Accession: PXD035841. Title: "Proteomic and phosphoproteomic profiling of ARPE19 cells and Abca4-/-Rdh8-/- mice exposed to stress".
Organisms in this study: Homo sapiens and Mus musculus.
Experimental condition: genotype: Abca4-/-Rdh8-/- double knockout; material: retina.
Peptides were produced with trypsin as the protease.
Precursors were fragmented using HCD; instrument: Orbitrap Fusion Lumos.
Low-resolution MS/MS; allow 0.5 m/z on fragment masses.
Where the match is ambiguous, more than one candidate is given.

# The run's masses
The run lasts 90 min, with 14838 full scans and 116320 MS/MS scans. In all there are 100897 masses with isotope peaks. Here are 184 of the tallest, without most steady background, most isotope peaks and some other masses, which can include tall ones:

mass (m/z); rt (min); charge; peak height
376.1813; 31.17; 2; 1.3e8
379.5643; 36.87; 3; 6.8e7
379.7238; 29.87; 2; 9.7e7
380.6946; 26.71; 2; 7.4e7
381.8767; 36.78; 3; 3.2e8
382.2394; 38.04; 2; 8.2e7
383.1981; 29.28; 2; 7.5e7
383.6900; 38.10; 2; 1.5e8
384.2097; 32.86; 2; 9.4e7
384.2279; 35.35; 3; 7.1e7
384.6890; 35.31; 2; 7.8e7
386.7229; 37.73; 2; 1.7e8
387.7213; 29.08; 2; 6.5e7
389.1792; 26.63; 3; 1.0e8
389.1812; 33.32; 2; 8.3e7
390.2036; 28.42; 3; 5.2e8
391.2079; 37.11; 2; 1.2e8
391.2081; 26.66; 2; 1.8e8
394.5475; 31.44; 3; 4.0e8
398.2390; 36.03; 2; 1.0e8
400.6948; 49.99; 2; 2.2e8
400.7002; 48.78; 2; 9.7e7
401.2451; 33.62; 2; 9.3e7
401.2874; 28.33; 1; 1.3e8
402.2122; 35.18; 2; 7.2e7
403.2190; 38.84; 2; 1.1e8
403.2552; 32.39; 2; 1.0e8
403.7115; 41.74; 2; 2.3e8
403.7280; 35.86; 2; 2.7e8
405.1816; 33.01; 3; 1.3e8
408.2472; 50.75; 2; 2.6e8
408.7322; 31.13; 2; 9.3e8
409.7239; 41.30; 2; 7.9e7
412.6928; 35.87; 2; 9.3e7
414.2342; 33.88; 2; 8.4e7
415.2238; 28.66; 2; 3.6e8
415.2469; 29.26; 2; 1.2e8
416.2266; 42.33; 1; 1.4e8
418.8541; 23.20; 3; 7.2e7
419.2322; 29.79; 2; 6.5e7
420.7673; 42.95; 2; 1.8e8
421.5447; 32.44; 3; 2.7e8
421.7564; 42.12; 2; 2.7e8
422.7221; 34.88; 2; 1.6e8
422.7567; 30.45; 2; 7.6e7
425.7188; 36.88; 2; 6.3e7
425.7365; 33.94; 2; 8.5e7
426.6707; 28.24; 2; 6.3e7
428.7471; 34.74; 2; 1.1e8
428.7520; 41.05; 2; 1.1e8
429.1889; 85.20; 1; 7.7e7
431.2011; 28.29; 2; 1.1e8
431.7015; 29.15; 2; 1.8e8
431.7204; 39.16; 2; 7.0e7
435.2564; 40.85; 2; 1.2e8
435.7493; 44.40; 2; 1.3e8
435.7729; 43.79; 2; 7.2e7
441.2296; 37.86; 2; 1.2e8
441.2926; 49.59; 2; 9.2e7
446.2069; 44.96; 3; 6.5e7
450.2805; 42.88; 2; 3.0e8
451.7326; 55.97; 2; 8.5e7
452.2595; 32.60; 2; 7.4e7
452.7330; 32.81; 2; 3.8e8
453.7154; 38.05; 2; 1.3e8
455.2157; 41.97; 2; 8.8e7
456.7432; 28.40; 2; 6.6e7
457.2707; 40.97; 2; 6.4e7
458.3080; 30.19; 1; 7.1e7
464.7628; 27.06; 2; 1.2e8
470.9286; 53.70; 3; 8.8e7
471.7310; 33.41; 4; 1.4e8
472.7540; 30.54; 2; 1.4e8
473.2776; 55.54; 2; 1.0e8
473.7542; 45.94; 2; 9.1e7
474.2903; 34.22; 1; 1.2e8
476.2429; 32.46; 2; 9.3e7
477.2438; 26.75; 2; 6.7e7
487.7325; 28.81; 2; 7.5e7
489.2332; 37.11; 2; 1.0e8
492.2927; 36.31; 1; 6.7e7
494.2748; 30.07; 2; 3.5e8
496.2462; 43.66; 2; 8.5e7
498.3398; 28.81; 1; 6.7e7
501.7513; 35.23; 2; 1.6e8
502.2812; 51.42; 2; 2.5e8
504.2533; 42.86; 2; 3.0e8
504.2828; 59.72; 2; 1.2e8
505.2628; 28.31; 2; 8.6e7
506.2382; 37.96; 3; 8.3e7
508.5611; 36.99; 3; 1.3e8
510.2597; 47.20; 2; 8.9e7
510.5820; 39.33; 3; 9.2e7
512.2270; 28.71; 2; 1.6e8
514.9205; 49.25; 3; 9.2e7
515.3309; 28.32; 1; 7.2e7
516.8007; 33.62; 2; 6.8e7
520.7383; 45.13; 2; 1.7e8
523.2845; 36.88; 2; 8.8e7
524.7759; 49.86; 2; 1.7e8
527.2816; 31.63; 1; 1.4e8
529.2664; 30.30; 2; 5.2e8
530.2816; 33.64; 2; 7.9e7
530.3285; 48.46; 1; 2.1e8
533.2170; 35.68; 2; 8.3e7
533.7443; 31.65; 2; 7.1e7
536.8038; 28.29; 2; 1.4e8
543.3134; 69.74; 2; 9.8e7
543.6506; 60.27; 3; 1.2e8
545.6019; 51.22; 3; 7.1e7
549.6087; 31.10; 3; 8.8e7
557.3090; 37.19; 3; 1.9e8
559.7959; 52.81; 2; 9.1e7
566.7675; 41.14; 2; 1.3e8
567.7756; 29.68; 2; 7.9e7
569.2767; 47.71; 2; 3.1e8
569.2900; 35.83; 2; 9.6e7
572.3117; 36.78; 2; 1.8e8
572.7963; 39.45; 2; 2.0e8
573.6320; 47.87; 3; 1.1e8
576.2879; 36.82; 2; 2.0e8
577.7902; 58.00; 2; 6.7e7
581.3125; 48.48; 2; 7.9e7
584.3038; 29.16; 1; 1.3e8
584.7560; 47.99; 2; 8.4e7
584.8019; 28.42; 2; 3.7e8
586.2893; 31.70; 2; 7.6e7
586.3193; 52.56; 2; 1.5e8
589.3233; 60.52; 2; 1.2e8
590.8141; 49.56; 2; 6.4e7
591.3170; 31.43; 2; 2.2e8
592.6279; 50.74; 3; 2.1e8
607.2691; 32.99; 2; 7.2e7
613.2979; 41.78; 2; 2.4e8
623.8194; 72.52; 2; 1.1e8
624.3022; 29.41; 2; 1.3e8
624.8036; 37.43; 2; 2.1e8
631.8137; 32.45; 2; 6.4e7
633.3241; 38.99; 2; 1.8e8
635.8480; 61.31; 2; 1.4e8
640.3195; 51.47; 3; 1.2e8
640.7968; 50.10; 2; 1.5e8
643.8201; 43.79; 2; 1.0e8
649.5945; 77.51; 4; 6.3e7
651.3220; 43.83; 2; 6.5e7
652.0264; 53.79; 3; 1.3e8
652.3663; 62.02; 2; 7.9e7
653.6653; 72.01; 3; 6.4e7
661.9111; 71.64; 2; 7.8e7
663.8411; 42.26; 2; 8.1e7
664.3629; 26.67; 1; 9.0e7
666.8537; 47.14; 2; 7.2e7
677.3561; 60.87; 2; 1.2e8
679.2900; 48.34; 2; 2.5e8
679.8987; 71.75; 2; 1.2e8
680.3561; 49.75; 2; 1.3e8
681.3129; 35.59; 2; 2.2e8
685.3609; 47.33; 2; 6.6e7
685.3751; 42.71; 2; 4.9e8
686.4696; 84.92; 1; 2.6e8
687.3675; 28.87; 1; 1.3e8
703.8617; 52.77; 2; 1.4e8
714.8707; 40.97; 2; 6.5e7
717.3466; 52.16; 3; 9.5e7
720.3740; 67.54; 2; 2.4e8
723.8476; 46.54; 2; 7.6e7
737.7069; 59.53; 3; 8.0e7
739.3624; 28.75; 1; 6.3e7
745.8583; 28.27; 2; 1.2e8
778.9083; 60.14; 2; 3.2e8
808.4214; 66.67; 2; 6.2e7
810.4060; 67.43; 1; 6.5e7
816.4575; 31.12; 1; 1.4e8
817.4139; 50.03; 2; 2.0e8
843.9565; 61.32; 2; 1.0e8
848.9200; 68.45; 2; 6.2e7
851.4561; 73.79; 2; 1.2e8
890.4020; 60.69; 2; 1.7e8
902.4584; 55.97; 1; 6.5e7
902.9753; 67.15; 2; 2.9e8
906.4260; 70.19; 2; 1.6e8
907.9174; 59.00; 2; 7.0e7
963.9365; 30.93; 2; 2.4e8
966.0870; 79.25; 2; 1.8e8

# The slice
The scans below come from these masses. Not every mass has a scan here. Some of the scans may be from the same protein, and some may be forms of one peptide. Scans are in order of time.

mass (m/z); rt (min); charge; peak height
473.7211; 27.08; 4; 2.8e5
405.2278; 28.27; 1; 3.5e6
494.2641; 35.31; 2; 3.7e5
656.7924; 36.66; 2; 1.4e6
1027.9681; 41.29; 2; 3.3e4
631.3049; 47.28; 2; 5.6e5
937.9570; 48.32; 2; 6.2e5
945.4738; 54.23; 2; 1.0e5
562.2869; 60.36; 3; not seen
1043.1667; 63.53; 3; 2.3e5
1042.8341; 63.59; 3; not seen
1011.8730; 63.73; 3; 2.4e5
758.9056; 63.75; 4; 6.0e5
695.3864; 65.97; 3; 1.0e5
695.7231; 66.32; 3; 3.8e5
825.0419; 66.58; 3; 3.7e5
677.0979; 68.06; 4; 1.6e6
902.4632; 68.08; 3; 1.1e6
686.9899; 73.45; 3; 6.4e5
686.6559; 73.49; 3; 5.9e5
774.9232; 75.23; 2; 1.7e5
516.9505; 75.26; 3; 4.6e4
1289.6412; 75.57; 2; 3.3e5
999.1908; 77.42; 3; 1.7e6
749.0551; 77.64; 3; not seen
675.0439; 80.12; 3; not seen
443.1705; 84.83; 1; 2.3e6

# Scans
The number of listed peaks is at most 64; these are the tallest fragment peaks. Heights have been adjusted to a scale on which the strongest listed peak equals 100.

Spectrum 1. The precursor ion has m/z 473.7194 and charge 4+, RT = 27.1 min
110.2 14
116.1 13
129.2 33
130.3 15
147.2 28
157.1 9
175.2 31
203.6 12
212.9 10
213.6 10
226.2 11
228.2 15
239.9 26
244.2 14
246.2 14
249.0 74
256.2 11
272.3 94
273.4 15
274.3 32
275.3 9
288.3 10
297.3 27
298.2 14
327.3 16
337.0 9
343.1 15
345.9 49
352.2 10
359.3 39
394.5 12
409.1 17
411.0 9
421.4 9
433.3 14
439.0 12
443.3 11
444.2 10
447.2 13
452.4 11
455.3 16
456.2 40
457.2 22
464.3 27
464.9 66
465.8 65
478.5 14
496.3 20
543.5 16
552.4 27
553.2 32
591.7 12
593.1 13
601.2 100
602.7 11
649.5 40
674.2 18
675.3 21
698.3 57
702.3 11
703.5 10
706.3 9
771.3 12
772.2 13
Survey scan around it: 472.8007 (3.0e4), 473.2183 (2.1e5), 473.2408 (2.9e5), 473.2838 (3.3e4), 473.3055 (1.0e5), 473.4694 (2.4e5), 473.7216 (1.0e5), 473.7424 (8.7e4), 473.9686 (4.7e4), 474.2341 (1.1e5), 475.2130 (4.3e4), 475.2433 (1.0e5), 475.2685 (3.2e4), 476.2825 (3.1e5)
Ranking:
1. DGTATGVDAIC[Carbamidomethyl]THHPDPK: 99%
Protein: Mucin-16 (MUC16, Q8WXI7, Homo sapiens)
Peak annotations: y4 = 456.2, y3 = 359.3, y1-H2O = 129.2, y9++ = 553.2, b3 = 274.3, y1 = 147.2, b4-H2O = 327.3, imm H = 110.2, a3 = 246.2, y2 = 244.2, y2-H2O = 226.2, b3-H2O = 256.2

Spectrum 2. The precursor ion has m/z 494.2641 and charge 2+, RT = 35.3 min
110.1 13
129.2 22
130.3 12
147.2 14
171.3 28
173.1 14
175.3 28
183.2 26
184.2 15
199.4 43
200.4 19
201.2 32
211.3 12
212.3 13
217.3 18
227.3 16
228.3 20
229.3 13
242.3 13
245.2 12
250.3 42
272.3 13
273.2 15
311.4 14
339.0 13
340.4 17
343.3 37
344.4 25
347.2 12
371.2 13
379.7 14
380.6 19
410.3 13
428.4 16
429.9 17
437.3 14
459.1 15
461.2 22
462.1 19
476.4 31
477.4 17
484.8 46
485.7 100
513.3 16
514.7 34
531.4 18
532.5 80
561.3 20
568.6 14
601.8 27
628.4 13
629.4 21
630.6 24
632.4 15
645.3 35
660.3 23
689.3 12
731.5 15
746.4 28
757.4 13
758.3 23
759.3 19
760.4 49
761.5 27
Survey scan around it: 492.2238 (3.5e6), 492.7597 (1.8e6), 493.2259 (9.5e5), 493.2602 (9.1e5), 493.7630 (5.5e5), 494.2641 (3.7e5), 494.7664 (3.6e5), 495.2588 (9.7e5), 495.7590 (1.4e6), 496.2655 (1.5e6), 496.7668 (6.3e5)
Ranking:
1. LGATLANGDR: 99%
Protein: PEX5-related protein (Pex5l, Q8C437)
Peak annotations: prec-H2O++ = 485.7, y5 = 532.5, b4 = 343.3, y6 = 645.3, y7 = 746.4, b2 = 171.3, y1 = 175.3, y4 = 461.2, y2-NH3 = 273.2, y2-H2O = 272.3, b3 = 242.3, y3 = 347.2

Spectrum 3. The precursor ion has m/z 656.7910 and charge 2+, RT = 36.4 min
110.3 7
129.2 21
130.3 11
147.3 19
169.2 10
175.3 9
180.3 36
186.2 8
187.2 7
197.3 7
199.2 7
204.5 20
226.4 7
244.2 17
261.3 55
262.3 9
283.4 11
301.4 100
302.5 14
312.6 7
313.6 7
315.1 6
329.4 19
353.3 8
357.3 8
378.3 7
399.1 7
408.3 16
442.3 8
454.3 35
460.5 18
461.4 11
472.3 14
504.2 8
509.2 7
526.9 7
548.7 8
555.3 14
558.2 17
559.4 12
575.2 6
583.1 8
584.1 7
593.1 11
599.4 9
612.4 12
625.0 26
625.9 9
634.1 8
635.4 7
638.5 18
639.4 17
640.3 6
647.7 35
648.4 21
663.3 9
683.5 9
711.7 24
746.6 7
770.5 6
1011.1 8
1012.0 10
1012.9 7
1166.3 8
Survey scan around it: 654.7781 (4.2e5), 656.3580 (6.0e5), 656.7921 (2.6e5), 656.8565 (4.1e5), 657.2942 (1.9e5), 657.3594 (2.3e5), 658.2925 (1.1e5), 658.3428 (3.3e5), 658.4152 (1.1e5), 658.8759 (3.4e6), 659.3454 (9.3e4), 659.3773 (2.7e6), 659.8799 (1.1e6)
Ranking:
1. ENGPALEEGDPGQ: 60%
2. KGFQEDAEM[Oxidation]NK: 15%
Protein: Chloride intracellular channel protein 6 (Clic6, Q8BHB9), if the peptide is right
Peak annotations under the best match: y3 or b3 = 301.4, prec-H2O++ = 647.7, b7 = 711.7, y1-H2O = 129.2, y2 = 204.5, y1 = 147.3, b2 = 244.2, b3-H2O or y3-H2O = 283.4, b2-H2O = 226.4

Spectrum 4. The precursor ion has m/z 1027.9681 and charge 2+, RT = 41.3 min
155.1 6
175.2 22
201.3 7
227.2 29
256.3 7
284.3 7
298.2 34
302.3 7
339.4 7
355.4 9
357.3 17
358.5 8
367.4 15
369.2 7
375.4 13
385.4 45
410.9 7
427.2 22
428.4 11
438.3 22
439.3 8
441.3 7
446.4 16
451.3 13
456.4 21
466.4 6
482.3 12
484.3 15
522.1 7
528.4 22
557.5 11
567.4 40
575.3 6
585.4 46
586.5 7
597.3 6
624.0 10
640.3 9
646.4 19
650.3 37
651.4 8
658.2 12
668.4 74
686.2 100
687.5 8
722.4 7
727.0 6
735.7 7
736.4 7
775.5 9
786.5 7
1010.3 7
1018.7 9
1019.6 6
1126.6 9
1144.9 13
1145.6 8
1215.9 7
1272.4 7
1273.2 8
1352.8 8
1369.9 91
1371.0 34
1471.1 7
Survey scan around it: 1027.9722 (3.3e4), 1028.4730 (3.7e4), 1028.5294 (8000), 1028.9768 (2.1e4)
Ranking:
1. TGPEAETPGASGAPGEAEAAER: 99%
Protein: Chloride intracellular channel protein 6 (Clic6, Q8BHB9)
Peak annotations: y15 = 1369.9, b7-H2O = 668.4, b6 = 585.4, b4 = 385.4, b6-H2O = 567.4, y15 13C = 1371.0, y1 = 175.2, b5-H2O = 438.3, b5 = 456.4, y6 = 646.4, a4 or y3-H2O = 357.3, y4 = 446.4, b4-H2O = 367.4, y3 = 375.4, a6 or y5-H2O = 557.5, b13 = 1126.6, y7 = 775.5, b5-H2O 13C = 439.3, y15-NH3 = 1352.8, b3 = 256.3, b6 13C = 586.5, y16-H2O++ = 727.0, y5 = 575.3

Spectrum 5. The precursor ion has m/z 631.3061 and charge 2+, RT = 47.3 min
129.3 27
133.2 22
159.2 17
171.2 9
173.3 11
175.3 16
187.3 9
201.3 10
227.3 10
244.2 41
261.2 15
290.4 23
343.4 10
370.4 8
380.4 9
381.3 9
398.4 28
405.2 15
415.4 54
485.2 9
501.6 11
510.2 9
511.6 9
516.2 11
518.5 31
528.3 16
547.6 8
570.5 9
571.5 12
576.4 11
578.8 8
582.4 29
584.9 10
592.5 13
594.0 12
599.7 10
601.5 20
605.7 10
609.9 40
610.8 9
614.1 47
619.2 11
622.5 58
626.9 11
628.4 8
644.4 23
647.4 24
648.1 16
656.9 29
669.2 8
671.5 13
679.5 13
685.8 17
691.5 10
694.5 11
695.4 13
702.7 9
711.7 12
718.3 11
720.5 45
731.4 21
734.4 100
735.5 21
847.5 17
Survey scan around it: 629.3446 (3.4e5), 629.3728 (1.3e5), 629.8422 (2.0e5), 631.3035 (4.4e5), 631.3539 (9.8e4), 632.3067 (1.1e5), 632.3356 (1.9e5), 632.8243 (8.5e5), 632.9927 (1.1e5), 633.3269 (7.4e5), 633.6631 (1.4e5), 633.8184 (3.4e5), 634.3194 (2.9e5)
Ranking:
1. DQK[Carbamyl]LSELDDR: 90%
Protein: Vesicle-associated membrane protein 2 (Vamp2, P63044) (or a close relative)
Peak annotations: y6 = 734.4, prec-H2O++ = 622.5, b3 = 415.4, b2 = 244.2, y4 = 518.5, b3-NH3 = 398.4, y5 = 647.4, y2 = 290.4, y6 13C = 735.5, y7 = 847.5, b4 = 528.3, y1 = 175.3, y3 = 405.2, b2-NH3 = 227.3

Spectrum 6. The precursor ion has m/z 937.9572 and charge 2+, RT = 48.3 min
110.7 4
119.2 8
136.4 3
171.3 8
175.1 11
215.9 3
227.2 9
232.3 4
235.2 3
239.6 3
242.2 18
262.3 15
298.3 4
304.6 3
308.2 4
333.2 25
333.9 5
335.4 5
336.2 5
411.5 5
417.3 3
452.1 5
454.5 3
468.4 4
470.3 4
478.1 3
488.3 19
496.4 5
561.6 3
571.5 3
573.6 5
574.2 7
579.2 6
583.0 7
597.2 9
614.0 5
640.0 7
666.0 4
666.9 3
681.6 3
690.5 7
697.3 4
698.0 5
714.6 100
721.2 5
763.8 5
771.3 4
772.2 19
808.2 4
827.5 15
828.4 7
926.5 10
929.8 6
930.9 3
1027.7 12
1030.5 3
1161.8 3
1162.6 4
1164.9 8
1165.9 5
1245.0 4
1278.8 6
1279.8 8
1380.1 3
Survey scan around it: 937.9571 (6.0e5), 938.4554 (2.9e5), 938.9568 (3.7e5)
Ranking:
1. TC[Carbamidomethyl]AYTNHTVLPEALER: 99%
Protein: Glycogen phosphorylase, brain form (Pygb, Q8CI94) (or a close relative)
Peak annotations: y6 = 714.6, b3 = 333.2, y13++ = 772.2, y4 = 488.3, y7 = 827.5, b2 = 262.3, y9 = 1027.7, y1 = 175.1, y8 = 926.5, b5 = 597.2, y10 = 1164.9, y11++ = 640.0, y12++ = 690.5, y10++ = 583.0, y7 13C = 828.4, y11 = 1278.8, b5-H2O = 579.2, y10 13C = 1165.9, b4 = 496.4, a4 = 468.4, y4-H2O = 470.3, b10 = 1161.8, y3 = 417.3, b9-H2O = 1030.5

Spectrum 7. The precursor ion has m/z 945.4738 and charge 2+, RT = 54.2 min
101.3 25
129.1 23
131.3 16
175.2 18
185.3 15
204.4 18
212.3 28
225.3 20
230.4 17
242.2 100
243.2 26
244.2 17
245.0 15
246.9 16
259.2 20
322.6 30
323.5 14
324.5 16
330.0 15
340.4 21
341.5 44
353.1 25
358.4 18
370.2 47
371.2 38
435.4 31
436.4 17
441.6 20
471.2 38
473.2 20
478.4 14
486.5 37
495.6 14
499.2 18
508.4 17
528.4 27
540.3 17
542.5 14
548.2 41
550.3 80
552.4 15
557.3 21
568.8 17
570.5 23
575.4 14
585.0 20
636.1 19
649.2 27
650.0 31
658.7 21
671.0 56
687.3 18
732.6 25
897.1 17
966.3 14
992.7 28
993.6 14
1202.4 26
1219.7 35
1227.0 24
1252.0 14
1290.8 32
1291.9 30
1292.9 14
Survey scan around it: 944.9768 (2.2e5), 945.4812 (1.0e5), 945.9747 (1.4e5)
Ranking:
1. LQQTQAQVDEVVDIM[Oxidation]R as its M+1 isotope: 85%
Protein: Vesicle-associated membrane protein 2 (Vamp2, P63044)
Peak annotations: b2 = 242.2, y4 = 550.3, b3 = 370.2, b4 = 471.2, y10 = 1219.7, y11 = 1290.8, y3 = 435.4, y11 13C = 1291.9, y8 = 992.7, y5 = 649.2, b3-NH3 = 353.1, b2-NH3 = 225.3, y1 = 175.2, y8 13C = 993.6

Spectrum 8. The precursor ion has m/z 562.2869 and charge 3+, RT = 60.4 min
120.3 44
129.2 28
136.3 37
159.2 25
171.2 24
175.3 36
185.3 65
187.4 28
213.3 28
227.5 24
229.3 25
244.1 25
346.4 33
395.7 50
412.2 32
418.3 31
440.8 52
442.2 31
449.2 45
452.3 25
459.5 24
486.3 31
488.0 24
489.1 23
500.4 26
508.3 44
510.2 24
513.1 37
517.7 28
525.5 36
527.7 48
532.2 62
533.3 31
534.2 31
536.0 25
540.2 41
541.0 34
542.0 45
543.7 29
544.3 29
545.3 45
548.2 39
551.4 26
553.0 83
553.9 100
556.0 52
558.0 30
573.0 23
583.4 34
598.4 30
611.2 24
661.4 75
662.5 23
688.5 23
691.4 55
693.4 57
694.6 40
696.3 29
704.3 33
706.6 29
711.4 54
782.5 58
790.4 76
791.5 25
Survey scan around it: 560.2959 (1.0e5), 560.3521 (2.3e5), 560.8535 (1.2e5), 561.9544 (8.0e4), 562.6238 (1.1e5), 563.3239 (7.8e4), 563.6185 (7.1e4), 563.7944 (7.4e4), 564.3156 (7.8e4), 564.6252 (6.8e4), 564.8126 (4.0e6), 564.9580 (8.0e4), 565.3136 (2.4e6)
Ranking:
1. QVIALADAIEENQDR: 99%
Protein: Protein PTHB1 (Bbs9, Q811G0)
Peak annotations: y6 = 790.4, y5 = 661.4, y4 = 532.2, b8 = 782.5, b7 = 711.4, y9++ = 545.3, b10++ = 513.1, y1 = 175.3, b5 = 525.5, b4 = 412.2, y3 = 418.3, y7++ = 452.3, y6 13C = 791.5, y8++ = 488.0, y5 13C = 662.5

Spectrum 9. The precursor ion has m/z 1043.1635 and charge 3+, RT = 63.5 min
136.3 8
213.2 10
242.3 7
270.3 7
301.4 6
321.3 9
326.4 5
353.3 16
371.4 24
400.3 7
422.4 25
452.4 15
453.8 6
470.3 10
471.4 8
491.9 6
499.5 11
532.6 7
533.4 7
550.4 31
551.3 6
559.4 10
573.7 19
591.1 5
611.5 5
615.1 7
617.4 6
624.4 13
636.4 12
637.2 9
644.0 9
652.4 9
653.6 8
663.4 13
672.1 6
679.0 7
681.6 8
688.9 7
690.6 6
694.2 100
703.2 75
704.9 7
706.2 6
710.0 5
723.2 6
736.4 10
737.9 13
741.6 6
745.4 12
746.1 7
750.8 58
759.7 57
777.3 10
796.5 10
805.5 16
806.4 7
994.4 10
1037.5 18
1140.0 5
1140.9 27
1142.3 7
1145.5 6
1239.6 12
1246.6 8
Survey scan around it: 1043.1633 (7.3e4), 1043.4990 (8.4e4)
Ranking:
1. KGDVVHC[Carbamidomethyl]WYTGTLPDGTVFDTNIQTSSK as its M+1 isotope: 35%
Protein: Peptidyl-prolyl cis-trans isomerase FKBP3 (Fkbp3, Q62446), if the peptide is right
Peak annotations: b12-H2O++ = 694.2, b12++ = 703.2, b20+++ = 750.8, b13++ = 759.7, y5 = 550.4, y10 = 1140.9, y4 = 422.4, b9++ = 573.7, y15++ = 805.5, y6 = 663.4, b6 = 636.4, y11 = 1239.6, b5 = 499.5, b7 = 796.5, b11++ = 652.4, y3 = 321.3, imm Y = 136.3, b10 = 1246.6, b4 = 400.3, b9 = 1145.5, b8++ = 491.9, y5 13C = 551.3, b3 = 301.4

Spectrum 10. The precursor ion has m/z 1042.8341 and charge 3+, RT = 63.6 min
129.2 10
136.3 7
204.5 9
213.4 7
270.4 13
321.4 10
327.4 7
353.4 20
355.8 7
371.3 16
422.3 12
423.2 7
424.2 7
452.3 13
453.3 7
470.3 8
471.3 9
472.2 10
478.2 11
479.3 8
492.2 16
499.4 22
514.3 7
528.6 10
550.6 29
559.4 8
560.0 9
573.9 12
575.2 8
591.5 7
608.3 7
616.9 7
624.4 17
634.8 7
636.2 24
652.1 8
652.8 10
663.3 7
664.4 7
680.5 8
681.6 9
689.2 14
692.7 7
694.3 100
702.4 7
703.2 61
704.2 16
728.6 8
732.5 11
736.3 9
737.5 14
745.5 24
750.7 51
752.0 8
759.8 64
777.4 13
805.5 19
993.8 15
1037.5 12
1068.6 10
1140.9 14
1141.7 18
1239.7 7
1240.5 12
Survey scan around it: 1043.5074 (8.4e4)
Ranking:
1. KGDVVHC[Carbamidomethyl]WYTGTLPDGTVFDTNIQTSSK: 99%
Protein: Peptidyl-prolyl cis-trans isomerase FKBP3 (Fkbp3, Q62446)
Peak annotations: b13++ = 759.8, b12++ = 703.2, b20+++ = 750.7, y5 = 550.6, b5 = 499.4, y15++ = 805.5, b8++ = 492.2, y9 or b18++ = 993.8, y7 = 777.4, y4 = 422.3, y3 = 321.4, y1-H2O = 129.2, y11 = 1239.7, imm Y = 136.3

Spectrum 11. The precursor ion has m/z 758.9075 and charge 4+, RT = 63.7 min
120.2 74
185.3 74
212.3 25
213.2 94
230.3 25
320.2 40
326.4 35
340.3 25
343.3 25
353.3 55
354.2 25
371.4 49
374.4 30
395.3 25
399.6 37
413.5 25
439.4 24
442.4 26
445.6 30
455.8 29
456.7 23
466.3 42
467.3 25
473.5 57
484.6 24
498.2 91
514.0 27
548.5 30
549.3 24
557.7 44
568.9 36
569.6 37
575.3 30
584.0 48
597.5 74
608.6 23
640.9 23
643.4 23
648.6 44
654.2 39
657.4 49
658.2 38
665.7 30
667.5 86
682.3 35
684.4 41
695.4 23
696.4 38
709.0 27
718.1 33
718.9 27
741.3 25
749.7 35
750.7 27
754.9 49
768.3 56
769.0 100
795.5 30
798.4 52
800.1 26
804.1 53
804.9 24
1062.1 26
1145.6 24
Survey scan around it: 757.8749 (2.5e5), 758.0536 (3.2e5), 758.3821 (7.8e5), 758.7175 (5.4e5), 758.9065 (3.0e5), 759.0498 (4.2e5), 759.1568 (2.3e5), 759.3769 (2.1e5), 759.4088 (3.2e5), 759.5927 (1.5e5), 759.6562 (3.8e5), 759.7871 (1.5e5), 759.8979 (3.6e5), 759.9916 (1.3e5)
Ranking:
1. RLEVADGGLDSAELATQLGVEHQAVVGAVK: 99%
Protein: Phenylalanine--tRNA ligase alpha subunit (Farsa, Q8C0C7)
Peak annotations: b4 = 498.2, y12++ = 597.5, y5 = 473.5, y15++ = 768.3, y16++ = 804.1, b8 = 798.4, b13++ = 657.4, a3 or b7++ = 371.4, b11++ = 557.7, b6 = 684.4, b15++ = 749.7, y14++ = 718.1, y4 = 374.4, b10++ = 514.0, b16++ = 800.1, b7 = 741.3, y19+++ = 640.9, y7 = 643.4

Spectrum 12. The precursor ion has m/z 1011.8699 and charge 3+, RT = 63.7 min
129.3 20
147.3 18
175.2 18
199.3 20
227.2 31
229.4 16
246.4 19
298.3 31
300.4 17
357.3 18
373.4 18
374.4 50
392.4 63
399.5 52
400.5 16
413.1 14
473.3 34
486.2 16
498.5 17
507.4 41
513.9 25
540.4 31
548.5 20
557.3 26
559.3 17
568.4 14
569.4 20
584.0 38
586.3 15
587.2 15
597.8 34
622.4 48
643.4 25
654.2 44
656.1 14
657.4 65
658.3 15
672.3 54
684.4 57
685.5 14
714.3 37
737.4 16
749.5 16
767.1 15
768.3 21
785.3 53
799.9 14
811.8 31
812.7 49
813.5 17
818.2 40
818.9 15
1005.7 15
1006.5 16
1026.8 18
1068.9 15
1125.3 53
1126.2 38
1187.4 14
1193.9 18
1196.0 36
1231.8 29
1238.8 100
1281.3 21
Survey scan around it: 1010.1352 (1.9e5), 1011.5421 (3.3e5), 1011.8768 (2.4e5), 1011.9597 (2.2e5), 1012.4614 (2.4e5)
Ranking:
1. RLEVADGGLDSAELATQLGVEHQAVVGAVK as its M+1 isotope: 40%
2. RLEVADGGLDSAELATQLGVEHQ[Deamidated]AVVGAVK: 25%
3. RLEVADGGLDSAELATQ[Deamidated]LGVEHQAVVGAVK: 20%
Protein: Phenylalanine--tRNA ligase alpha subunit (Farsa, Q8C0C7)
Peak annotations under the best match: b13++ = 657.4, b6 = 684.4, b3 = 399.5, y4 = 374.4, y13++ = 654.2, b14++ = 714.3, b23++ = 1196.0, y5 = 473.3, y12++ = 597.8, b11++ = 557.3, y7 = 643.4, b10++ = 513.9, b5 = 569.4, a1 or y1-H2O = 129.3, y2 = 246.4, y12 = 1193.9, y4-NH3 = 357.3, y1 = 147.3, b4 = 498.5, b3 13C = 400.5, b15++ = 749.5, prec-H2O+++ = 1005.7, b6 13C = 685.5, b16++ = 799.9

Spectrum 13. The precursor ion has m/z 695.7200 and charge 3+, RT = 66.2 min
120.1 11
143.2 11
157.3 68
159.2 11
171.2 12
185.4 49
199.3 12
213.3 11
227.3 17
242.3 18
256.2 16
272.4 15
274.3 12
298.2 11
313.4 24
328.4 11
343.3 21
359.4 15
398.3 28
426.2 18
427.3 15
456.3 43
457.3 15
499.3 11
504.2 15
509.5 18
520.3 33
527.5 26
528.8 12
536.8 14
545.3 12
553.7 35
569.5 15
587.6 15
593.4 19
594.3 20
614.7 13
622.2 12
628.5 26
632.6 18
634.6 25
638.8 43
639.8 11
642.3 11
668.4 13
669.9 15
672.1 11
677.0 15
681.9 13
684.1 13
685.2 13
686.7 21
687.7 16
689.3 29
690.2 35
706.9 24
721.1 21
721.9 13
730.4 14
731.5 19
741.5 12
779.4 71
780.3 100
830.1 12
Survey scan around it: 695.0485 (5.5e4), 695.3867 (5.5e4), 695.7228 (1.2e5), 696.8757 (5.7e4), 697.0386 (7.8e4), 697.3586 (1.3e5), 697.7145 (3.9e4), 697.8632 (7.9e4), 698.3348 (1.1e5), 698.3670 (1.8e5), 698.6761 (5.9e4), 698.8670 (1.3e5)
Ranking:
1. ALAGLTPEVQ[Deamidated]VEGLLHPSPR: 50%
2. ALAGLTPEVQVEGLLHPSPR as its M+1 isotope: 40%
Protein: Single-strand selective monofunctional uracil DNA glycosylase (Smug1, Q6P5C5)
Peak annotations under the best match: y14++ = 780.3, a2 or y1-H2O = 157.3, b2 = 185.4, y4 = 456.3, prec-H2O+++ = 690.2, b6 = 527.5, b4 = 313.4, y13++ = 731.5, y5 = 593.4, b6-H2O = 509.5, b3 = 256.2, y4 13C = 457.3, y2 = 272.4, y3 = 359.4

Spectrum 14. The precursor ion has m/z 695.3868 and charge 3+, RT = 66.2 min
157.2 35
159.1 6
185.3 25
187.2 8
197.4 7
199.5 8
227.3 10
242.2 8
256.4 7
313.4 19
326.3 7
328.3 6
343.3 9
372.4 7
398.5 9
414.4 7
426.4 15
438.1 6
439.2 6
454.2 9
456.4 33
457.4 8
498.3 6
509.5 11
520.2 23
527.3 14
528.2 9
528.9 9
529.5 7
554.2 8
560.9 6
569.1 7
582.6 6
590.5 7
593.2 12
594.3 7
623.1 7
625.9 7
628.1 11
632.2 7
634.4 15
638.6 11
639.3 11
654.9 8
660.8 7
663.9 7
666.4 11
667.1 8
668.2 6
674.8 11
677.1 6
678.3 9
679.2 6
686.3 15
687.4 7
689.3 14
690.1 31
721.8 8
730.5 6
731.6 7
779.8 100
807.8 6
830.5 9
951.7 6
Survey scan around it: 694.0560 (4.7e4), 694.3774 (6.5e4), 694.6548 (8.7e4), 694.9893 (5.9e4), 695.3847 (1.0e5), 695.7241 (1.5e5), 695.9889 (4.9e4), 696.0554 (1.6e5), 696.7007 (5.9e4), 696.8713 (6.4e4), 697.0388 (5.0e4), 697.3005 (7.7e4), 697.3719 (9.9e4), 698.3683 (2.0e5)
Ranking:
1. ALAGLTPEVQVEGLLHPSPR: 99%
Protein: Single-strand selective monofunctional uracil DNA glycosylase (Smug1, Q6P5C5)
Peak annotations: y14++ = 779.8, a2 or y1-H2O = 157.2, y4 = 456.4, b14++ = 690.1, b2 = 185.3, y14+++ = 520.2, b4 = 313.4, b5 = 426.4, y18+++ = 634.4, b6 = 527.3, y5 = 593.2, y12++ = 666.4, b6-H2O = 509.5, y4 13C = 457.4, b3 = 256.4

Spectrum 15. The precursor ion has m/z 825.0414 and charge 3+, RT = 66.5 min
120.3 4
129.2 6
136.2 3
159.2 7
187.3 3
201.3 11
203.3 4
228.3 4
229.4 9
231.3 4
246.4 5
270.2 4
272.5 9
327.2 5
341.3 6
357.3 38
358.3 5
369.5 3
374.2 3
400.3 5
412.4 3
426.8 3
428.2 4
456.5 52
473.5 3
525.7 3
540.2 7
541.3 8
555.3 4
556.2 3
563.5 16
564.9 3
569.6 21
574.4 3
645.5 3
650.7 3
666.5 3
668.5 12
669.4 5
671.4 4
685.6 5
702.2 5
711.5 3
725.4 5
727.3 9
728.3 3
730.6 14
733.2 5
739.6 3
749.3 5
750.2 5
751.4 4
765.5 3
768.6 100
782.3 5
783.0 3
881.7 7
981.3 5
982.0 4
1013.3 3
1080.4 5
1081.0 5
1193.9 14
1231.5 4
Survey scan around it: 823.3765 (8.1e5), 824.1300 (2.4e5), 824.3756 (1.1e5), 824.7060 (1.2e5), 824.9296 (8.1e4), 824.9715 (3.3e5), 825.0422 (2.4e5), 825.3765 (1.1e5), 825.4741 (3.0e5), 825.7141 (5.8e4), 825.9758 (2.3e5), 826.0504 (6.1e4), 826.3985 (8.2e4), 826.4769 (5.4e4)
Ranking:
1. GTWEK[Carbamyl]PGGASPMGYDFWYQPR: 50%
2. GTWEKPGDAAPMGYDFWYQPR as its M+1 isotope: 30%
Protein: Selenium-binding protein 2 (Selenbp2, Q63836), if the peptide is right
Peak annotations under the best match: b4-H2O = 456.5, y4 = 563.5, y11++ = 730.6, y2 = 272.5, b6-NH3 = 725.4, imm F = 120.3, imm Y = 136.2, b5 = 645.5, b13++ = 650.7

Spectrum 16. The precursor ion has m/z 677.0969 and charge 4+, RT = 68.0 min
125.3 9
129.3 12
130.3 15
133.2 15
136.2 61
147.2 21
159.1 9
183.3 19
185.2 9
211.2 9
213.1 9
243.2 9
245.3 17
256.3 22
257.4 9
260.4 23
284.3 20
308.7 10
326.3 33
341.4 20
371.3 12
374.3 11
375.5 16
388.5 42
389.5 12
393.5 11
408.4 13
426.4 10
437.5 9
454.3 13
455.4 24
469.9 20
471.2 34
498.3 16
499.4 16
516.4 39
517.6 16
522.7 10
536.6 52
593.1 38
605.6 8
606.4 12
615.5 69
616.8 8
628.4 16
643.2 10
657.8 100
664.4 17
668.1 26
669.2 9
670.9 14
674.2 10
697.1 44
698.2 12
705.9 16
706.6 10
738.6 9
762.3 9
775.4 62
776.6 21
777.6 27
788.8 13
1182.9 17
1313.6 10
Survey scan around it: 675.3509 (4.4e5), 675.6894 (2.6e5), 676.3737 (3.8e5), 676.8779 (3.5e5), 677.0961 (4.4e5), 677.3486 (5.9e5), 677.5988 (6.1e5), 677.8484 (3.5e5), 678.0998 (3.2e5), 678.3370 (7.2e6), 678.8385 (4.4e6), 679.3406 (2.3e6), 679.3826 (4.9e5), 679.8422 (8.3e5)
Ranking:
1. KHGLEVIYMIEPIDEYC[Carbamidomethyl]VQQLK: 99%
Protein: Heat shock protein HSP 90-alpha (Hsp90aa1, P07901)
Peak annotations: b11++ = 657.8, y5 = 615.5, y6 = 775.4, imm Y = 136.2, b9++ = 536.6, y11++ = 697.1, y3 = 388.5, y4 = 516.4, b10++ = 593.1, b12+++ or b8++ = 471.2, b7 = 777.6, y2 = 260.4, y1 = 147.2, y6 13C = 776.6, y7++ = 469.9, b6 = 664.4, y4-NH3 = 499.4, y4-H2O = 498.3, b12++ = 705.9, y4 13C = 517.6, a4 = 408.4, y3-NH3 = 371.3, y1-H2O = 129.3, b11 = 1313.6, y2-NH3 = 243.2

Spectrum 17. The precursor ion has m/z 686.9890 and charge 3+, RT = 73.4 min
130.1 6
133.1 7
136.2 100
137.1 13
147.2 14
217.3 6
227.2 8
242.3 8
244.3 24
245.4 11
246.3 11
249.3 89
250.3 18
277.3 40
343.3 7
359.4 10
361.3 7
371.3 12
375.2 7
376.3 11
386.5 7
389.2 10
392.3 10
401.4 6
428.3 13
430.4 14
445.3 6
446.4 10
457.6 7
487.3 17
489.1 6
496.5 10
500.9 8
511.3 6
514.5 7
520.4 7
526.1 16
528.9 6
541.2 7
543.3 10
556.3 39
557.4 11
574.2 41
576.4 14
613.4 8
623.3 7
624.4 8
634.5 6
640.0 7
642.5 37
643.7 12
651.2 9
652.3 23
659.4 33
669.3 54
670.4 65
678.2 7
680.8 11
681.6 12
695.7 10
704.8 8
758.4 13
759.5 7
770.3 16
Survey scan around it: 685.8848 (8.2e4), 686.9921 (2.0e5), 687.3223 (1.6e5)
Ranking:
1. YLDQMEDLYEDFHIVK as its M+1 isotope: 90%
Protein: ATPase GET3 (Get3, O54984)
Peak annotations: imm Y = 136.2, a2 = 249.3, b2 = 277.3, y12++ = 770.3, y8++ = 526.1, y1 = 147.2, y6 = 758.4, b3 = 392.3, y3 = 359.4, y4 = 496.5, b10++ or b5 = 651.2, b4 = 520.4, y6 13C = 759.5, y10++ = 640.0, b5-NH3 = 634.5

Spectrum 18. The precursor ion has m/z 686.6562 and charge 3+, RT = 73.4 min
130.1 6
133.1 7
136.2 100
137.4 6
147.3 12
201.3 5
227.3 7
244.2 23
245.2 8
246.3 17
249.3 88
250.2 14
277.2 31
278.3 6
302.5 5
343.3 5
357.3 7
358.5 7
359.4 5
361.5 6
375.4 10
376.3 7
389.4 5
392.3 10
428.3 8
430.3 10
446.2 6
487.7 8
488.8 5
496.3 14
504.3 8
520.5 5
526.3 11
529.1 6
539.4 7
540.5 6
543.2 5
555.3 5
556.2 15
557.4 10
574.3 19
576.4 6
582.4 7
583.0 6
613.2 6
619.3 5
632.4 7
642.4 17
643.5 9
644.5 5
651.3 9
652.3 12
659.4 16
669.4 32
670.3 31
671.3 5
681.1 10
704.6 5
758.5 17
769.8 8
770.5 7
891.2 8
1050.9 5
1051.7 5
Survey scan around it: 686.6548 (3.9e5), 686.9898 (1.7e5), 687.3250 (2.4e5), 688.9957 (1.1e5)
Ranking:
1. YLDQMEDLYEDFHIVK: 99%
Protein: ATPase GET3 (Get3, O54984)
Peak annotations: imm Y = 136.2, a2 = 249.3, b2 = 277.2, y2 = 246.3, y6 = 758.5, y4 = 496.3, y1 = 147.3, b3 = 392.3, y5 = 643.5, b5 = 651.3, y12++ = 769.8, y9++ = 582.4, y11++ = 704.6, y5 13C = 644.5

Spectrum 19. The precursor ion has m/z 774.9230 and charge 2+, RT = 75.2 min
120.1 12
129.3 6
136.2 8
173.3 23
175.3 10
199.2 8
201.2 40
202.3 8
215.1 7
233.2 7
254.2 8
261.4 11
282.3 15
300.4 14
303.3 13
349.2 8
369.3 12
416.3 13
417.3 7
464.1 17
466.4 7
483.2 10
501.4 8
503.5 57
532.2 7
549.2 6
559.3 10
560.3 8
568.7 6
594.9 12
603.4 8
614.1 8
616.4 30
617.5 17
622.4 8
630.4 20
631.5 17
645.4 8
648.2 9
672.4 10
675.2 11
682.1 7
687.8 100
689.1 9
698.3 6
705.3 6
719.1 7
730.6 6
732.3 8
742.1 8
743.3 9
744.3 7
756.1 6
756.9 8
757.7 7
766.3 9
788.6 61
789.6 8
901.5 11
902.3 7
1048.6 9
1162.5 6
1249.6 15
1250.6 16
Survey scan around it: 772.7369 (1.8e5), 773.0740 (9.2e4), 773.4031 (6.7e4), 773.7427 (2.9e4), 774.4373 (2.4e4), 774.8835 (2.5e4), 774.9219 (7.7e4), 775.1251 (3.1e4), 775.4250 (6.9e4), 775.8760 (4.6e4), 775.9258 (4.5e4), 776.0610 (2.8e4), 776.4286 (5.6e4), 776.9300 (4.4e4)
Ranking:
1. EAVSNFLTALSLQR: 99%
Protein: PEX5-related protein (Pex5l, Q8C437)
Peak annotations: y6 = 687.8, y7 = 788.6, y4 = 503.5, b2 = 201.2, y5 = 616.4, a2 = 173.3, b6-H2O = 630.4, y11 = 1249.6, b3-H2O = 282.3, b3 = 300.4, y2 = 303.3, y3 = 416.3, b4-H2O = 369.3, imm F = 120.1, y8 = 901.5, y12++ = 675.2, b5-H2O = 483.2, y1 = 175.3, b7-H2O = 743.3, b6 = 648.2, prec-H2O++ = 766.3, y9 = 1048.6, b5 = 501.4, y7 13C = 789.6, y8 13C = 902.3

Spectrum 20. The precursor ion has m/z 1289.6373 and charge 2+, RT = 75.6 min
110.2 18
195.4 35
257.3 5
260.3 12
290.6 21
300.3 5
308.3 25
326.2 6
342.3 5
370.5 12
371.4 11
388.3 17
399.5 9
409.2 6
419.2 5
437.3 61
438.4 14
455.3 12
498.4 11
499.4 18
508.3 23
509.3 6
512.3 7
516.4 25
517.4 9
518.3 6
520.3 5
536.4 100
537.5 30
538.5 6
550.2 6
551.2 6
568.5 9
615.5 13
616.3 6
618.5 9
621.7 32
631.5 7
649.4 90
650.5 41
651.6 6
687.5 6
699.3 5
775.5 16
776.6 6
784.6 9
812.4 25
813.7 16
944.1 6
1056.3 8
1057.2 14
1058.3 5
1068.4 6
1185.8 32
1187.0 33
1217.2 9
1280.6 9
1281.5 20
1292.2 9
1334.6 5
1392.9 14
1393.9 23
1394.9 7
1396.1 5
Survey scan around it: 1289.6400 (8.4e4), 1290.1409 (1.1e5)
Ranking:
1. HGLEVIYMIEPIDEYC[Carbamidomethyl]VQQLK as its M+1 isotope: 80%
Protein: Heat shock protein HSP 90-alpha (Hsp90aa1, P07901), if the peptide is right
Peak annotations: b5 = 536.4, b6 = 649.4, b4 = 437.3, b6 13C = 650.5, b10 = 1185.8, b5 13C = 537.5, b3 = 308.3, b7 = 812.4, y4 = 516.4, a5 = 508.3, y4-NH3 = 499.4, y3 = 388.3, y6 = 775.5, b4 13C = 438.4, y11 = 1392.9, y5 = 615.5, y2 = 260.3, y4-H2O = 498.4, y4 13C = 517.4, a7 = 784.6, b6-H2O = 631.5, a4 = 409.2, y6 13C = 776.6, y5 13C = 616.3, b4-H2O = 419.2

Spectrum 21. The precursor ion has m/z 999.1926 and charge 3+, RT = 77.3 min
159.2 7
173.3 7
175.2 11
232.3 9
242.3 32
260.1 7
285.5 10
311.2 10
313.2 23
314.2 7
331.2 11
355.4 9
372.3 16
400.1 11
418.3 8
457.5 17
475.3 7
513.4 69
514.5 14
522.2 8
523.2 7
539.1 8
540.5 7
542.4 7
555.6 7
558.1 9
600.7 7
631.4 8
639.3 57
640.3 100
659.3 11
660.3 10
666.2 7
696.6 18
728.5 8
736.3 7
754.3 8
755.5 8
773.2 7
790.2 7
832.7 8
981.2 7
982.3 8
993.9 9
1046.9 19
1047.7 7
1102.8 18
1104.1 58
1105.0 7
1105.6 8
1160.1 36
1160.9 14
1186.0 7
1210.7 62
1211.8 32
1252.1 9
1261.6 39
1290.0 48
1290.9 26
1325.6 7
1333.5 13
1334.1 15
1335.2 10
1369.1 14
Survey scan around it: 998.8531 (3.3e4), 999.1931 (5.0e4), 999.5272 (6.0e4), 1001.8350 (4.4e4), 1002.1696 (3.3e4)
Ranking: no reliable match

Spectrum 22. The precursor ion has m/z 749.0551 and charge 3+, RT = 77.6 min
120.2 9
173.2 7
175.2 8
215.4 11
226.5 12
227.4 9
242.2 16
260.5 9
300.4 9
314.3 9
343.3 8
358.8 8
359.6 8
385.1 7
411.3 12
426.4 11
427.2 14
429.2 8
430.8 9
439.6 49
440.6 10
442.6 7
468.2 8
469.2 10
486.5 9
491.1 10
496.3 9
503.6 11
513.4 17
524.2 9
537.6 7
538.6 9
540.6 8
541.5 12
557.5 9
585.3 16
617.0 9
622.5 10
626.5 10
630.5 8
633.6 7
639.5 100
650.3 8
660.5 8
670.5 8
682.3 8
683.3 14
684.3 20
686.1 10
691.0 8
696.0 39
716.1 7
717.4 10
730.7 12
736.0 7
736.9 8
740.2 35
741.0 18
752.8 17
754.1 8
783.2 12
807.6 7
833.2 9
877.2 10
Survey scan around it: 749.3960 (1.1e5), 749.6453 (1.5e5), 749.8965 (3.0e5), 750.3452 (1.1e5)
Ranking:
1. EIWGVEPSDLQIPPPNLPKD as its M+1 isotope: 45%
2. EIWGVEPSDLQIPPPN[Deamidated]LPKD: 5%
Protein: Glycogen phosphorylase, brain form (Pygb, Q8CI94), if the peptide is right
Peak annotations under the best match: y8++ = 439.6, b12++ = 684.3, b5 = 585.3, y6 = 683.3, y13++ = 717.4, b4-H2O = 468.2, b3 = 429.2

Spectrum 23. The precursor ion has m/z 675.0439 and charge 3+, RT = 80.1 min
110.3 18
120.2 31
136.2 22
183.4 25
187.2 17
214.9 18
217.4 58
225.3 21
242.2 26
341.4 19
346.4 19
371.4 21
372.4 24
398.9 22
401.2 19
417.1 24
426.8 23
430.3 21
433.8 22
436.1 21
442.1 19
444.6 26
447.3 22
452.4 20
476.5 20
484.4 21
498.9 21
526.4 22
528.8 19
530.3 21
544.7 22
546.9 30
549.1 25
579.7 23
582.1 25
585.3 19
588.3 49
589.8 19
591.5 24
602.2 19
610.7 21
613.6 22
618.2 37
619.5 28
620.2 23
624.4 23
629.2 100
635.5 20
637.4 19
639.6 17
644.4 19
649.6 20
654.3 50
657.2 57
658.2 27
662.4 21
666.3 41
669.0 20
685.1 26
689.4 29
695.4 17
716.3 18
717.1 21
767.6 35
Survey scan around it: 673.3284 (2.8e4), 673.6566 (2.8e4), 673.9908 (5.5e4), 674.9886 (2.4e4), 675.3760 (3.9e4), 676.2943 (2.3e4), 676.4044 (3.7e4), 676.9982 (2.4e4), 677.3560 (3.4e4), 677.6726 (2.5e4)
Ranking:
1. LQELGLLPLLTDEGSARPT: 99%
Protein: Single-strand selective monofunctional uracil DNA glycosylase (Smug1, Q6P5C5)
Peak annotations: y12++ = 629.2, y2 = 217.4, b12++ or b6 = 654.3, y6 = 588.3, b7 = 767.6, y1 = 120.2, b2 = 242.2, b3 = 371.4, b4 = 484.4

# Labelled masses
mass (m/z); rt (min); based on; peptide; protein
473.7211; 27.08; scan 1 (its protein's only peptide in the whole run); DGTATGVDAIC[Carbamidomethyl]THHPDPK; MUC16 (rests on one peptide)
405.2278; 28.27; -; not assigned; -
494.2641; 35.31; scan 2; LGATLANGDR; Pex5l
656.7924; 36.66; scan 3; ENGPALEEGDPGQ (uncertain); Clic6, if the peptide is right
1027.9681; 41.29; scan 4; TGPEAETPGASGAPGEAEAAER; Clic6
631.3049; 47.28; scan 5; DQK[Carbamyl]LSELDDR; Vamp2 (or a close relative)
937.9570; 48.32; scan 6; TC[Carbamidomethyl]AYTNHTVLPEALER; Pygb (or a close relative)
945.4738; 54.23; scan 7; LQQTQAQVDEVVDIM[Oxidation]R as its M+1 isotope; Vamp2
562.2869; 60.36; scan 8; QVIALADAIEENQDR; Bbs9
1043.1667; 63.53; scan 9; KGDVVHC[Carbamidomethyl]WYTGTLPDGTVFDTNIQTSSK as its M+1 isotope (only a guess); Fkbp3, if the peptide is right
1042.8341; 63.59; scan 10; KGDVVHC[Carbamidomethyl]WYTGTLPDGTVFDTNIQTSSK; Fkbp3
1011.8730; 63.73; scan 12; RLEVADGGLDSAELATQLGVEHQAVVGAVK as its M+1 isotope (modification uncertain); Farsa
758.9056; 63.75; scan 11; RLEVADGGLDSAELATQLGVEHQAVVGAVK; Farsa
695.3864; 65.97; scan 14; ALAGLTPEVQVEGLLHPSPR; Smug1
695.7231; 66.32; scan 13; ALAGLTPEVQ[Deamidated]VEGLLHPSPR (modification uncertain); Smug1
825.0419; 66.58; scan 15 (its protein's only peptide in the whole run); GTWEK[Carbamyl]PGGASPMGYDFWYQPR (uncertain); Selenbp2, if the peptide is right (rests on one peptide)
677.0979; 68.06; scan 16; KHGLEVIYMIEPIDEYC[Carbamidomethyl]VQQLK; Hsp90aa1
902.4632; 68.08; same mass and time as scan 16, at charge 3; KHGLEVIYMIEPIDEYC[Carbamidomethyl]VQQLK; Hsp90aa1
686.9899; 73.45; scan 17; YLDQMEDLYEDFHIVK as its M+1 isotope; Get3
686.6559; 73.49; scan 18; YLDQMEDLYEDFHIVK; Get3
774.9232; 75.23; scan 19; EAVSNFLTALSLQR; Pex5l
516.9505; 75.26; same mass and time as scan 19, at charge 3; EAVSNFLTALSLQR; Pex5l
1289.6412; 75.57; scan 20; HGLEVIYMIEPIDEYC[Carbamidomethyl]VQQLK as its M+1 isotope (uncertain); Hsp90aa1, if the peptide is right
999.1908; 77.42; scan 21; not assigned; -
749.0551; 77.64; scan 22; EIWGVEPSDLQIPPPNLPKD as its M+1 isotope (only a guess); Pygb, if the peptide is right
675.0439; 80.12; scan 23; LQELGLLPLLTDEGSARPT; Smug1
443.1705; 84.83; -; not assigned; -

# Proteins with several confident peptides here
- Scans 2 and 19: 2 peptides of PEX5-related protein (Pex5l, Q8C437). These scans cover residues 455-464 and 501-514 of its 567 residues.
- Scans 5 and 7: 2 peptides of Vesicle-associated membrane protein 2 (Vamp2, P63044). These scans cover residues 32-47 and 57-66 of its 116 residues. 1 of the peptides could also come from a close relative.
- Scans 13, 14 and 23: 2 peptides of Single-strand selective monofunctional uracil DNA glycosylase (Smug1, Q6P5C5). These scans cover residues 226-245 and 261-279 of its 279 residues.